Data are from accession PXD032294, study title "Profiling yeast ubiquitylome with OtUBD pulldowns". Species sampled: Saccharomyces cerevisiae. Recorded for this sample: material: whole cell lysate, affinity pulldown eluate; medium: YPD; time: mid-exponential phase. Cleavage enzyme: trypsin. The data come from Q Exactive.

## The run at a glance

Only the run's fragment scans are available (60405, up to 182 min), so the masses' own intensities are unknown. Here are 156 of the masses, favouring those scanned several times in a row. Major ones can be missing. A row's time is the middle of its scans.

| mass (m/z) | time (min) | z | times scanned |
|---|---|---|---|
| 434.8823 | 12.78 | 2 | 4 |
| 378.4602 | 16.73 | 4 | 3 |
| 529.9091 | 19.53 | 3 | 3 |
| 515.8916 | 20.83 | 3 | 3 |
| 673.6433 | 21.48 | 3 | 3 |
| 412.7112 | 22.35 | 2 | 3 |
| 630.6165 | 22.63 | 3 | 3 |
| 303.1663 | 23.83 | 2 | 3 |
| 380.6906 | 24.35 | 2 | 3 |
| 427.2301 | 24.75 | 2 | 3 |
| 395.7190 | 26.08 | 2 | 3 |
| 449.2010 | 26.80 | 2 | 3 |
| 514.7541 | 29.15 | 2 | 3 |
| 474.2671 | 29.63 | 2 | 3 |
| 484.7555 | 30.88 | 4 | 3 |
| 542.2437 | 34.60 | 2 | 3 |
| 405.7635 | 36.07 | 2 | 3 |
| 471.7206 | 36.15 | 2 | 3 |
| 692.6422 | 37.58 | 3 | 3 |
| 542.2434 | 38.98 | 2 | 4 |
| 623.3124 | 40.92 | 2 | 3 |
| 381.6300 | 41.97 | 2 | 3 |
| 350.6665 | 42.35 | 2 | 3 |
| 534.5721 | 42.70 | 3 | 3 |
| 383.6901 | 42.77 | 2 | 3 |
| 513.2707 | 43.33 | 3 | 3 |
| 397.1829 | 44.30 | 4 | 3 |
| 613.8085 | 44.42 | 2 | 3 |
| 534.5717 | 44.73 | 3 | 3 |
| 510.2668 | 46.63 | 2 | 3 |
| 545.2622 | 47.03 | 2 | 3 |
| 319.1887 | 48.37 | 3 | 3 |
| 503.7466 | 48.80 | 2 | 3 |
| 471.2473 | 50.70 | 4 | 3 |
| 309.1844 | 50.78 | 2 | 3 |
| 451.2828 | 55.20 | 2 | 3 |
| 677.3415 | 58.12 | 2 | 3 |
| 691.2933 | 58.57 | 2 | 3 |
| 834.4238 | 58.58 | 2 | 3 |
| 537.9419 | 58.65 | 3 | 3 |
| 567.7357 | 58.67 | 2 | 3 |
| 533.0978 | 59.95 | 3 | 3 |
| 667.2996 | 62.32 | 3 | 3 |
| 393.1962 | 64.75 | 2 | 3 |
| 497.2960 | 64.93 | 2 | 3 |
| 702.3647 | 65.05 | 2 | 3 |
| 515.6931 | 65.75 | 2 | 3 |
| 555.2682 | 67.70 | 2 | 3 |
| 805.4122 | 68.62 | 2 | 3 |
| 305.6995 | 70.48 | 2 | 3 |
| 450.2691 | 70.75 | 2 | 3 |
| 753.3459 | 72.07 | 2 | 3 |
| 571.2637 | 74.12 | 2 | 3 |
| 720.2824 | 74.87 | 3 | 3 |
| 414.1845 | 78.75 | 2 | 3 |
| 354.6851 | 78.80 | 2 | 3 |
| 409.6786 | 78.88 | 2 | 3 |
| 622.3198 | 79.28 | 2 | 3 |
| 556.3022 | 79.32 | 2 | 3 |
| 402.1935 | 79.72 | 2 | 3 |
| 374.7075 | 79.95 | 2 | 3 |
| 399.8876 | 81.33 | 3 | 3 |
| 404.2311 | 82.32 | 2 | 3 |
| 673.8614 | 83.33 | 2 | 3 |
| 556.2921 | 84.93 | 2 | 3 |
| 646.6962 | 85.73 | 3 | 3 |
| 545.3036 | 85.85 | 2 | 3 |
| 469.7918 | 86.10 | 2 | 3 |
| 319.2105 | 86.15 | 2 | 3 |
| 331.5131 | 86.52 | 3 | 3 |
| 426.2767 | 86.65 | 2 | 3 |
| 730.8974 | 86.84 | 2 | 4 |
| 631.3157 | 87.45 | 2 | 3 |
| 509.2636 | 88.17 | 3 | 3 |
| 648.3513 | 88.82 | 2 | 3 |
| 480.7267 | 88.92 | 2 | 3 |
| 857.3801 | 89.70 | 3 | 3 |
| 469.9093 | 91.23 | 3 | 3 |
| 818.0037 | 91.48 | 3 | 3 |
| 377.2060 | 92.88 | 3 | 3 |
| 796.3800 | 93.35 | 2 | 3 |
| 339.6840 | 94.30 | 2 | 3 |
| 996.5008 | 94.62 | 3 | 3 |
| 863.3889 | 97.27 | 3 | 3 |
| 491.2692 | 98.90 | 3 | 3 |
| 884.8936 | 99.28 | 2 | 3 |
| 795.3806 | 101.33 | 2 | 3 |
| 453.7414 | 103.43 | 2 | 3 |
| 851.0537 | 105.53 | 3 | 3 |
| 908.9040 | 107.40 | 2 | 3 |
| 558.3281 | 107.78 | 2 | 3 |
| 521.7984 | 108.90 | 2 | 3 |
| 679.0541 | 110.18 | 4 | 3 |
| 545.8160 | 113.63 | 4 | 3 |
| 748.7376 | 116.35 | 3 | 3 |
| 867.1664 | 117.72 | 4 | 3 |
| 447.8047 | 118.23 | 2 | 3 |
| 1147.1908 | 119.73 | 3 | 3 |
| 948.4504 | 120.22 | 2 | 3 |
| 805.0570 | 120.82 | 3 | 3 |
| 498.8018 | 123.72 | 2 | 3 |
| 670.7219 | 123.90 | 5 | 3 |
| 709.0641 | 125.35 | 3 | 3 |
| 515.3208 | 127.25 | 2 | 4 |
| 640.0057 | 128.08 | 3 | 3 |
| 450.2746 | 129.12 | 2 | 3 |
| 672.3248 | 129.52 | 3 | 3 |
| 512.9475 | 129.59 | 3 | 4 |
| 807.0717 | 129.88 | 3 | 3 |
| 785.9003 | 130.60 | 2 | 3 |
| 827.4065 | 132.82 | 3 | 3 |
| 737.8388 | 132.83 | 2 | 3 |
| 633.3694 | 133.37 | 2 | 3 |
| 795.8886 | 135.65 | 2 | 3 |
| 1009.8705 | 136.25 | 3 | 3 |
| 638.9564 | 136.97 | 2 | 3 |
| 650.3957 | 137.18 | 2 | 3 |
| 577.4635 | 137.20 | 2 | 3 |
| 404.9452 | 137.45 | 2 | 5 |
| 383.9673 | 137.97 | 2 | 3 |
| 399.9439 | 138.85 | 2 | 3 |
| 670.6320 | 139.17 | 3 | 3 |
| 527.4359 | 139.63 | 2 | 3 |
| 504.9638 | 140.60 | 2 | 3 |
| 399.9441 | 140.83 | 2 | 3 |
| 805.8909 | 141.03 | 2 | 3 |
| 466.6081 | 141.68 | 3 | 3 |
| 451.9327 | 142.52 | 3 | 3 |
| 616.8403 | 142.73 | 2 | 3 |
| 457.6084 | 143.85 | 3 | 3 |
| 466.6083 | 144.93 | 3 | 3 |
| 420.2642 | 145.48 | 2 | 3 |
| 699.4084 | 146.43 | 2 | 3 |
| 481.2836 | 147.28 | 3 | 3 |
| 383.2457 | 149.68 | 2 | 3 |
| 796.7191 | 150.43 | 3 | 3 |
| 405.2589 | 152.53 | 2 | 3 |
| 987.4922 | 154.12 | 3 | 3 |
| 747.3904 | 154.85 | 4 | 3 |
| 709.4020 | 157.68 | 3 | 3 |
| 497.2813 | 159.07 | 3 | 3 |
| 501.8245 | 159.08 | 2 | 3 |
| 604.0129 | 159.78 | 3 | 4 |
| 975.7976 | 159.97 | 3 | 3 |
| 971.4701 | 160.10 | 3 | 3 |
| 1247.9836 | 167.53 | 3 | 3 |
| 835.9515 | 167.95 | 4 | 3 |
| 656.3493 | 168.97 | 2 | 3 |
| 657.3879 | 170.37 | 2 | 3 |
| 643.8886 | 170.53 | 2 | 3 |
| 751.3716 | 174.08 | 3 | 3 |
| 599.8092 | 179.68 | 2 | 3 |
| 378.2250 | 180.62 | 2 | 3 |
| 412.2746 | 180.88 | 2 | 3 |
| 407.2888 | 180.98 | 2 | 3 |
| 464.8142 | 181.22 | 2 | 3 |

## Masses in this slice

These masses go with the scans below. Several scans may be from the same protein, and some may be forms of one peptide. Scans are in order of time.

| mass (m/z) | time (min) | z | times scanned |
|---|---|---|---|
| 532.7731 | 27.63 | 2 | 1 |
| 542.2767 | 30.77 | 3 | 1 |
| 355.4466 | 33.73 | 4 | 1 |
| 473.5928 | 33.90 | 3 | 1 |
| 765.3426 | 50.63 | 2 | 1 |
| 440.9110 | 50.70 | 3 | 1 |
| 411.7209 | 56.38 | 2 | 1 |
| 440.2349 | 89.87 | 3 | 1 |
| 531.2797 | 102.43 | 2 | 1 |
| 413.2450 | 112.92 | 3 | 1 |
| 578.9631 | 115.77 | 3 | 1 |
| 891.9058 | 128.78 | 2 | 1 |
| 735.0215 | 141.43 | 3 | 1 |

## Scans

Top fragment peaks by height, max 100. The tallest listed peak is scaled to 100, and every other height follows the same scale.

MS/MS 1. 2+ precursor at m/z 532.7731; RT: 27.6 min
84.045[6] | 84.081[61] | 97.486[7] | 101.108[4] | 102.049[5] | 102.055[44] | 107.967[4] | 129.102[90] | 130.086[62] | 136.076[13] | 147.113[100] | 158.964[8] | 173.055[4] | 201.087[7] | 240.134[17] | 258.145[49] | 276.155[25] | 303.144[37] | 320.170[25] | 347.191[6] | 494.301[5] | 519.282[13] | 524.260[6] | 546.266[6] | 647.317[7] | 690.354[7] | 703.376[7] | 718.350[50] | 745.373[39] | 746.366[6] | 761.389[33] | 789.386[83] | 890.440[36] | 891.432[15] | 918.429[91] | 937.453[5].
Assignments: 147.113 [y1 +K], 276.155 [y2 +E], 347.191 [y3 +A], 745.373 [y7], 320.170 [b2 +YR], 546.266 [b4 +PE], 647.317 [b5 +T], 718.350 [b6 +A], 789.386 [b7 +A], 918.429 [b8 +E], 129.102 [y1-H2O], 130.086 [y1-NH3], 258.145 [y2-H2O], 303.144 [b2-NH3], 690.354 [a6], 761.389 [a7], 890.440 [a8], 524.260 [prec-NH3++], 201.087 [internal AE], 84.045 [immonium E-H2O], 84.081 [immonium K-NH3], 101.108 [immonium K], 102.055 [immonium E], 136.076 [immonium Y]
Candidates, best first:
  YRPETAAEK, almost certain, 99%

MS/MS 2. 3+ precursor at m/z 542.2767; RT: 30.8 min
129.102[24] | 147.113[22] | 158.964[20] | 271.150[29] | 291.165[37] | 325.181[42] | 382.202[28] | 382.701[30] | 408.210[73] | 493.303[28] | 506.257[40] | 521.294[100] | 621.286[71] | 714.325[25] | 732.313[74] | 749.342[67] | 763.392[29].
Assignments: 147.113 [y1 +K], 291.165 [y3 +SG], 506.257 [y5 +SQ], 621.286 [y6 +D], 749.342 [y7 +Q], 271.150 [b2 +NR], 408.210 [b3 +H], 521.294 [b4 +L], 325.181 [b5++ +Q], 763.392 [b6 +N], 382.202 [b6++], 129.102 [y1-H2O], 732.313 [y7-NH3], 493.303 [a4]
Candidates, best first:
  NRHLQNIQDSQSGK, almost certain, 99%

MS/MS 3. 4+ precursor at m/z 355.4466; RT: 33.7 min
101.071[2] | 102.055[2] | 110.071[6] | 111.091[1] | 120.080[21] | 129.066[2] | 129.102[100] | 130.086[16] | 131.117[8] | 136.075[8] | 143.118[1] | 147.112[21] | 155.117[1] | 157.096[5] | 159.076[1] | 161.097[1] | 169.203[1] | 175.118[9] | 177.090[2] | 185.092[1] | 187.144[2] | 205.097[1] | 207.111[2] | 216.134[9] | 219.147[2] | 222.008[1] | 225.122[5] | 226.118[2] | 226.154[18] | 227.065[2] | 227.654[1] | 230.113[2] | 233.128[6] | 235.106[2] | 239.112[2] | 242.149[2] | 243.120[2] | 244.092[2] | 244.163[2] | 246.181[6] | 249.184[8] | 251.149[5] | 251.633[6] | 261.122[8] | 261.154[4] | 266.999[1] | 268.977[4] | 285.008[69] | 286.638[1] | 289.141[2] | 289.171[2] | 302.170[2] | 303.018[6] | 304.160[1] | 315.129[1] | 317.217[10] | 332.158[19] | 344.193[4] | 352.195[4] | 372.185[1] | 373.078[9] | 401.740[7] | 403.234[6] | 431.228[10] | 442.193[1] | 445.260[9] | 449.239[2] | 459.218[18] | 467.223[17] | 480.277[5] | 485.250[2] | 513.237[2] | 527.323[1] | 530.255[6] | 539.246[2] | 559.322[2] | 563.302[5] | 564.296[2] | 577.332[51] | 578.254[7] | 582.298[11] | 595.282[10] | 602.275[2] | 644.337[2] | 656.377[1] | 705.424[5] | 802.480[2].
Assignments: 147.112 [y1 +K], 246.181 [y2 +V], 317.217 [y3 +A], 480.277 [y4 +Y], 577.332 [y5 +P], 289.171 [y5++], 705.424 [y6 +K], 802.480 [y7 +P], 401.740 [y7++], 445.260 [y8++ +S], 216.134 [b2 +SK], 344.193 [b3 +Q], 459.218 [b4 +D], 230.113 [b4++], 530.255 [b5 +A], 129.102 [y1-H2O], 130.086 [y1-NH3], 442.193 [b4-NH3], 315.129 [internal QDA], 332.158 [internal PYA], 372.185 [internal KQD], 431.228 [internal PYAV], 656.377 [internal PKPYAV], 101.071 [immonium Q], 136.075 [immonium Y]
Candidates, best first:
  SKQDASPKPYAVK, almost certain, 99%

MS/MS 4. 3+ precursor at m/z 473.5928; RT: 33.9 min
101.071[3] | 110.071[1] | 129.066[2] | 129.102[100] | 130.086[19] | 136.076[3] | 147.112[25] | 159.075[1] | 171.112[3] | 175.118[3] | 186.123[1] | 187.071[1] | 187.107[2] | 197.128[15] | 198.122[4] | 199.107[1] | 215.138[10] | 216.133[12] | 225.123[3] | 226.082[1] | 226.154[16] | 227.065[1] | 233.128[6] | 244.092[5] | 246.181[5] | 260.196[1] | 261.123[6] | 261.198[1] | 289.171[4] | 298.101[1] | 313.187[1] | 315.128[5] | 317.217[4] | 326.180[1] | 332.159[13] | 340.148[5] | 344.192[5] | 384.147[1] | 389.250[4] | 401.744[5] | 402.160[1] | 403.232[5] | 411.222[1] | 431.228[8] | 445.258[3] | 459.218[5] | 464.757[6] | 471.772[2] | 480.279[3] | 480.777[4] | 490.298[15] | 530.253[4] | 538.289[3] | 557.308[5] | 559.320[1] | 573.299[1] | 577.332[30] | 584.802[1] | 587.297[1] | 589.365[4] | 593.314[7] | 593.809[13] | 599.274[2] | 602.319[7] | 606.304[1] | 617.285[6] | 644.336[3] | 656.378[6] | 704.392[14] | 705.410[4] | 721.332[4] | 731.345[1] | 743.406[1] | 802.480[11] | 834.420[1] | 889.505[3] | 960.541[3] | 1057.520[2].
Same neutral mass as scan 3, at another charge and at about the same time. The peaks in common include scan 3's y2, y3, y4, y5, y5++, y7, y7++ and y8++.
Assignments: 147.112 [y1 +K], 246.181 [y2 +V], 317.217 [y3 +A], 480.279 [y4 +Y], 577.332 [y5 +P], 289.171 [y5++], 802.480 [y7 +PK], 401.744 [y7++], 889.505 [y8 +S], 445.258 [y8++], 960.541 [y9 +A], 480.777 [y9++], 538.289 [y10++ +D], 602.319 [y11++ +Q], 216.133 [b2 +SK], 344.192 [b3 +Q], 459.218 [b4 +D], 530.253 [b5 +A], 617.285 [b6 +S], 587.297 [b11++], 129.102 [y1-H2O], 130.086 [y1-NH3], 471.772 [y9-H2O++], 593.314 [y11-H2O++], 593.809 [y11-NH3++], 198.122 [b2-H2O], 199.107 [b2-NH3], 326.180 [b3-H2O], 599.274 [b6-H2O], 313.187 [internal SPK], 315.128 [internal QDA], 332.159 [internal PYA], 402.160 [internal QDAS], 431.228 [internal PYAV], 557.308 [internal PKPYA], 656.378 [internal PKPYAV], 101.071 [immonium Q], 136.076 [immonium Y]
Candidates, best first:
  SKQDASPKPYAVK, almost certain, 99%

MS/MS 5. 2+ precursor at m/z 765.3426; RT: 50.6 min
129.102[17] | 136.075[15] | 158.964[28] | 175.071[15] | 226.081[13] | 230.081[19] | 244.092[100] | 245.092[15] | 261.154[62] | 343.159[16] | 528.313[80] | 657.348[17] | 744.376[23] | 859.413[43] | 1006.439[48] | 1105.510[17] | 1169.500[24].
Assignments: 261.154 [y2 +NK], 528.313 [y5 +PAV], 657.348 [y6 +E], 744.376 [y7 +S], 859.413 [y8 +D], 1006.439 [y9 +M(ox)], 1169.500 [y10 +Y], 175.071 [b2 +SS], 129.102 [y1-H2O], 1105.510 [y10-CH4SO], 244.092 [b3-H2O], 343.159 [b4-H2O], 136.075 [immonium Y]
Candidates, best first:
  SSSVYM(ox)DSEPAVNK, almost certain, 99%

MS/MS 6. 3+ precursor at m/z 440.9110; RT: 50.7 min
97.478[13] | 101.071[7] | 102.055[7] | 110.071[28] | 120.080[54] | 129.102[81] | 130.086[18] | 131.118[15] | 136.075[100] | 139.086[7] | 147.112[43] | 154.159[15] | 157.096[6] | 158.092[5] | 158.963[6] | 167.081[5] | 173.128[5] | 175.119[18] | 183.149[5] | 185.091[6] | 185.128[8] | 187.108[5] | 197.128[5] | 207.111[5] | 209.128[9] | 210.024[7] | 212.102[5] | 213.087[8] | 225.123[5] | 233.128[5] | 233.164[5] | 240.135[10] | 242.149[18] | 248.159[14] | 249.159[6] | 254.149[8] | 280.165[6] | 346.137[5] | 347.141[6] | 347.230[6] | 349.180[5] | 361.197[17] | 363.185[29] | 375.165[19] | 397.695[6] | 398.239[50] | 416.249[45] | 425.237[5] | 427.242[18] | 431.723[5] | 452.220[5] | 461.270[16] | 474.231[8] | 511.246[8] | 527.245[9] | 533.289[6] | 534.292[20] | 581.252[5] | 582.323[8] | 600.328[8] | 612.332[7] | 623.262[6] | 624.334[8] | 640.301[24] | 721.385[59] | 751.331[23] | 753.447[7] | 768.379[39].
Assignments: 147.112 [y1 +K], 248.159 [y2 +T], 347.230 [y3 +V], 461.270 [y4 +N], 624.334 [y5 +Y], 721.385 [y6 +P], 361.197 [y6++], 416.249 [b4], 600.328 [b6 +PS], 129.102 [y1-H2O], 130.086 [y1-NH3], 398.239 [b4-H2O], 582.323 [b6-H2O], 375.165 [internal PYN], 474.231 [internal PYNV], 136.075 [immonium Y]
Candidates, best first:
  KSVTPSPYNVTK, almost certain, 99%

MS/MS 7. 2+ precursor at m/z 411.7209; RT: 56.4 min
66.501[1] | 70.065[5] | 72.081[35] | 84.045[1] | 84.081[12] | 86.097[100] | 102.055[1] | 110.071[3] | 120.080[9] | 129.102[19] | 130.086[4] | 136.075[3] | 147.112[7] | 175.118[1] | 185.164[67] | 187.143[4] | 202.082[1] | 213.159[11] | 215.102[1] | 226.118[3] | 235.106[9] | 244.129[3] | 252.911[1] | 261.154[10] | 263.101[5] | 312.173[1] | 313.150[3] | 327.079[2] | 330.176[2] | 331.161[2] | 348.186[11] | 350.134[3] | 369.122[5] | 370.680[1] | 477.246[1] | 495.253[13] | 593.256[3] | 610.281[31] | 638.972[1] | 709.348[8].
Assignments: 147.112 [y1 +K], 261.154 [y2 +N], 348.186 [y3 +S], 495.253 [y4 +F], 610.281 [y5 +D], 709.348 [y6 +V], 213.159 [b2 +LV], 129.102 [y1-H2O], 130.086 [y1-NH3], 244.129 [y2-NH3], 330.176 [y3-H2O], 331.161 [y3-NH3], 477.246 [y4-H2O], 593.256 [y5-NH3], 185.164 [a2], 202.082 [internal SN], 215.102 [internal VD], 235.106 [internal FS], 263.101 [internal DF], 350.134 [internal DFS], 72.081 [immonium V], 84.081 [immonium K-NH3], 86.097 [immonium L/I], 120.080 [immonium F]
Candidates, best first:
  LVDFSNK, almost certain, 99%

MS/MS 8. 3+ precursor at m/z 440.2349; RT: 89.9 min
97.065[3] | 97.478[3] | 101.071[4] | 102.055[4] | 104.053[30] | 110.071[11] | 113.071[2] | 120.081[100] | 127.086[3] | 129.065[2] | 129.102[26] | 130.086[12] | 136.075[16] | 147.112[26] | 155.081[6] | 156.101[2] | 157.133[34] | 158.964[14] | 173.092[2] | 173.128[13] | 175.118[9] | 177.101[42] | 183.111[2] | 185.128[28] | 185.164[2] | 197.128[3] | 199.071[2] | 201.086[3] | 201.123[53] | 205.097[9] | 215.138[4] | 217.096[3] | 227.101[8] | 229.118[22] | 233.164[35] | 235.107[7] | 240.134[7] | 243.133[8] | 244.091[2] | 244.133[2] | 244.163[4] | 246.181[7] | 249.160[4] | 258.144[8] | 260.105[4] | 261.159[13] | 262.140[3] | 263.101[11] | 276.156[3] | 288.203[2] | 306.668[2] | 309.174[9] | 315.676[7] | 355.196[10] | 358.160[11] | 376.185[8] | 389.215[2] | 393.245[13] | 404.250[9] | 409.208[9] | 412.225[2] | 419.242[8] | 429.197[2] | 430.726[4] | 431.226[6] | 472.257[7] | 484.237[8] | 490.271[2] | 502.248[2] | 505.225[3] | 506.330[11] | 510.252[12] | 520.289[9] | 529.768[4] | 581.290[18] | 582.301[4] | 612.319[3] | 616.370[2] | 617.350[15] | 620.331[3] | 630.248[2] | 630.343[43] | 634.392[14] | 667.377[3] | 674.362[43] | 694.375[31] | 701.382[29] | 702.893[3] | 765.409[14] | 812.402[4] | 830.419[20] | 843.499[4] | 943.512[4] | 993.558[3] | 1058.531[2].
Assignments: 147.112 [y1 +K], 276.156 [y2 +E], 404.250 [y3 +K], 630.343 [y5 +PE], 315.676 [y5++], 701.382 [y6 +A], 830.419 [y7 +E], 943.512 [y8 +L], 472.257 [y8++], 1058.531 [y9 +D], 529.768 [y9++], 261.159 [b2 +LF], 376.185 [b3 +D], 129.102 [y1-H2O], 130.086 [y1-NH3], 258.144 [y2-H2O], 306.668 [y5-H2O++], 233.164 [a2], 355.196 [internal PEK], 358.160 [internal DLE], 429.197 [internal DLEA], 484.237 [internal PEKE], 505.225 [internal FDLE], 102.055 [immonium E], 120.081 [immonium F]
Candidates, best first:
  LFDLEAPEKEK, almost certain, 99%
Probable co-eluting peptide: LALATFDK, charge 2, m/z 439.75; its peaks: 185.128 [b2], 262.140 [y2], 409.208 [y3], 510.252 [y4], 581.290 [y5], 694.375 [y6], 765.409 [y7]

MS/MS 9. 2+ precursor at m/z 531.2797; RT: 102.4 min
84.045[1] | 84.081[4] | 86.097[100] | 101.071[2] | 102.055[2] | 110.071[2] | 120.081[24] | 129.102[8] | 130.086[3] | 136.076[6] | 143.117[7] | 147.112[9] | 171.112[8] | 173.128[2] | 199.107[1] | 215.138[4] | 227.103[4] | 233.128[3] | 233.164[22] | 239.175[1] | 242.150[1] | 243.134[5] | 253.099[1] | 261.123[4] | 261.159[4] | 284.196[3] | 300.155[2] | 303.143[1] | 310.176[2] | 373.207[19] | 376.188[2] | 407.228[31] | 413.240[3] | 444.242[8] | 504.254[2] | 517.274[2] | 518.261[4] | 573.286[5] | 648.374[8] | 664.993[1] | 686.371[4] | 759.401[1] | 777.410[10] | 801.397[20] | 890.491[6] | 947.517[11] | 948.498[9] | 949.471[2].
Relative to scan 8, the neutral mass is about 257.14 Da lighter. Recurring here: scan 8's b2, b3 and y1. Shifted by that mass: scan 8's y5 to 373.207 (y3 here), y6 to 444.242 (y4 here), y7 to 573.286 (y5 here), y8 to 686.371 (y6 here), y9 to 801.397 (y7 here).
Assignments: 147.112 [y1 +K], 373.207 [y3 +PE], 444.242 [y4 +A], 573.286 [y5 +E], 686.371 [y6 +L], 801.397 [y7 +D], 261.159 [b2 +LF], 376.188 [b3 +D], 129.102 [y1-H2O], 130.086 [y1-NH3], 233.164 [a2], 199.107 [internal PE-CO], 215.138 [internal LE-CO], 227.103 [internal PE], 243.134 [internal LE], 84.045 [immonium E-H2O], 84.081 [immonium K-NH3], 86.097 [immonium L/I], 102.055 [immonium E], 120.081 [immonium F]
Candidates, best first:
  LFDLEAPEK, almost certain, 99%
Probable co-eluting peptide: LGLELQPYK, charge 2, m/z 530.81; its peaks: 171.112 [b2], 284.196 [b3], 310.176 [y2], 407.228 [y3], 413.240 [b4], 648.374 [y5], 777.410 [y6], 890.491 [y7], 947.517 [y8]

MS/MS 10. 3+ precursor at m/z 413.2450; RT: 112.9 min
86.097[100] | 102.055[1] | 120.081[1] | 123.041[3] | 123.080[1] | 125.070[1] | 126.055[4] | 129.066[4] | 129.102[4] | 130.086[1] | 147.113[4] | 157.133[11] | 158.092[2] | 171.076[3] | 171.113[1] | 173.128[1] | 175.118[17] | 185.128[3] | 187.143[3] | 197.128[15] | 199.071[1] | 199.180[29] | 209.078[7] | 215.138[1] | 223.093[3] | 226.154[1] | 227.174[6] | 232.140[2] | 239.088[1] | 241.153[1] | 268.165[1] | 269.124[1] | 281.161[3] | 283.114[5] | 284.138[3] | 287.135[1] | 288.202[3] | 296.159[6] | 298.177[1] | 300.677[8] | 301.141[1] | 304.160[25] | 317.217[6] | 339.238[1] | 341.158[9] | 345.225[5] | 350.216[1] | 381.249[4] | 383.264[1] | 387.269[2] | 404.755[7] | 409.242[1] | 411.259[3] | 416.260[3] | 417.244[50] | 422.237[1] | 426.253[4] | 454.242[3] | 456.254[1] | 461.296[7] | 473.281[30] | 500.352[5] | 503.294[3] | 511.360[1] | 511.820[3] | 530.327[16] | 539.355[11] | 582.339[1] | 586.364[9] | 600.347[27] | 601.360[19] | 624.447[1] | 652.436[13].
Assignments: none
Candidates, best first: no confident match

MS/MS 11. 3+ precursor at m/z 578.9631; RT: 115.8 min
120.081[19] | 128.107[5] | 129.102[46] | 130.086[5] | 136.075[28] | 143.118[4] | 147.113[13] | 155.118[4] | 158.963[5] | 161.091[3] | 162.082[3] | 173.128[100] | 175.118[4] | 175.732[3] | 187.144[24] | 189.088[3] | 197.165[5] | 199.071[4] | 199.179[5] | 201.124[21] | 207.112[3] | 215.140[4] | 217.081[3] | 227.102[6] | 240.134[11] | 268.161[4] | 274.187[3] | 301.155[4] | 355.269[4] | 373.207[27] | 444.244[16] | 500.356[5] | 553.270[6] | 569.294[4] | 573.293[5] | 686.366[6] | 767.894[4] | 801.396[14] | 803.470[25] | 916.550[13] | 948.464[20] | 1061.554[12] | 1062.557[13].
Against scan 9, the neutral mass is about 673.32 Da heavier. Recurring here: that scan's y1, y3, y4, y5, y6 and y7.
Assignments: 147.113 [y1 +K], 373.207 [y3 +PE], 444.244 [y4 +A], 573.293 [y5 +E], 686.366 [y6 +L], 801.396 [y7 +D], 948.464 [y8 +F], 1061.554 [y9 +L], 767.894 [y13++], 201.124 [b2 +TV], 129.102 [y1-H2O], 130.086 [y1-NH3], 173.128 [a2], 189.088 [internal DT-CO], 199.071 [internal DT-H2O], 217.081 [internal DT], 227.102 [internal PE], 120.081 [immonium F], 1062.557 [y9 M+1]
Candidates, best first:
  TVDTEKLFDLEAPEK, almost certain, 99%

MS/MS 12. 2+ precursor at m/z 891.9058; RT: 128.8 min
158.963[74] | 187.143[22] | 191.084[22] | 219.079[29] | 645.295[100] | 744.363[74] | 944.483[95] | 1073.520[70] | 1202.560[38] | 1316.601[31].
Assignments: 645.295 [y5], 744.363 [y6 +V], 944.483 [y8 +SI], 1073.520 [y9 +E], 1202.560 [y10 +E], 1316.601 [y11 +N], 219.079 [b2 +SM], 191.084 [a2]
Candidates, best first:
  SMFTNEESIVSYYGR, almost certain, 99%

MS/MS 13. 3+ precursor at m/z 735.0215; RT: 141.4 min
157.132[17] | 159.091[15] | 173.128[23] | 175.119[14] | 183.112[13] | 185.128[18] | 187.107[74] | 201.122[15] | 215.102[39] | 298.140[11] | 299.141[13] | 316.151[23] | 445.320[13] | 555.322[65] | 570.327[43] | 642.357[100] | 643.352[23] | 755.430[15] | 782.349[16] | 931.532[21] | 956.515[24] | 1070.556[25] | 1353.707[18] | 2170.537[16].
Assignments: 175.119 [y1 +R], 555.322 [y5], 642.357 [y6 +S], 956.515 [y9 +SNI], 1070.556 [y10 +N], 215.102 [b2 +DV], 316.151 [b3 +T], 298.140 [b3-H2O], 187.107 [a2], 173.128 [internal VT-CO], 183.112 [internal VT-H2O], 201.122 [internal VT], 159.091 [immonium W]
Candidates, best first:
  DVTMSSLDPWNSNISPSPVR selected as M+1, highly likely, 90%

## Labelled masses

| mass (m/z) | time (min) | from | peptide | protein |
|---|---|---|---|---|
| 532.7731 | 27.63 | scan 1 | YRPETAAEK | RPL8A (or a close relative) |
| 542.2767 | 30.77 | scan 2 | NRHLQNIQDSQSGK | AXL2 |
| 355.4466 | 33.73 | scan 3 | SKQDASPKPYAVK | RPL8A (or a close relative) |
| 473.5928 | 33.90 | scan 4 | SKQDASPKPYAVK | RPL8A (or a close relative) |
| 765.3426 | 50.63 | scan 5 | SSSVYM(ox)DSEPAVNK | AXL2 |
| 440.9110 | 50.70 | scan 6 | KSVTPSPYNVTK | AXL2 |
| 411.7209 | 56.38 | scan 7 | LVDFSNK | AXL2 |
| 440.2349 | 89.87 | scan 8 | LFDLEAPEKEK | AXL2 |
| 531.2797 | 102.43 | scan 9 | LFDLEAPEK | AXL2 |
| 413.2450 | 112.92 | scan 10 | unknown | - |
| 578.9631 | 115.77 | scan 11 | TVDTEKLFDLEAPEK | AXL2 |
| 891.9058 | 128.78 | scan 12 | SMFTNEESIVSYYGR | AXL2 |
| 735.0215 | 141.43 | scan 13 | DVTMSSLDPWNSNISPSPVR selected as M+1 | AXL2 |

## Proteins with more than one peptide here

- Scans 1, 3 and 4: 2 peptides of Large ribosomal subunit protein eL8A (RPL8A, P17076). These scans cover residues 97-105 and 121-133 of its 256 residues. Each could also come from a close relative.
- Scans 2, 5, 6, 7, 8, 9, 11, 12 and 13: 9 peptides of Axial budding pattern protein 2 (AXL2, P38928). These scans cover residues 169-183, 651-664, 688-704, 709-740, 743-756 and 798-804 of its 823 residues.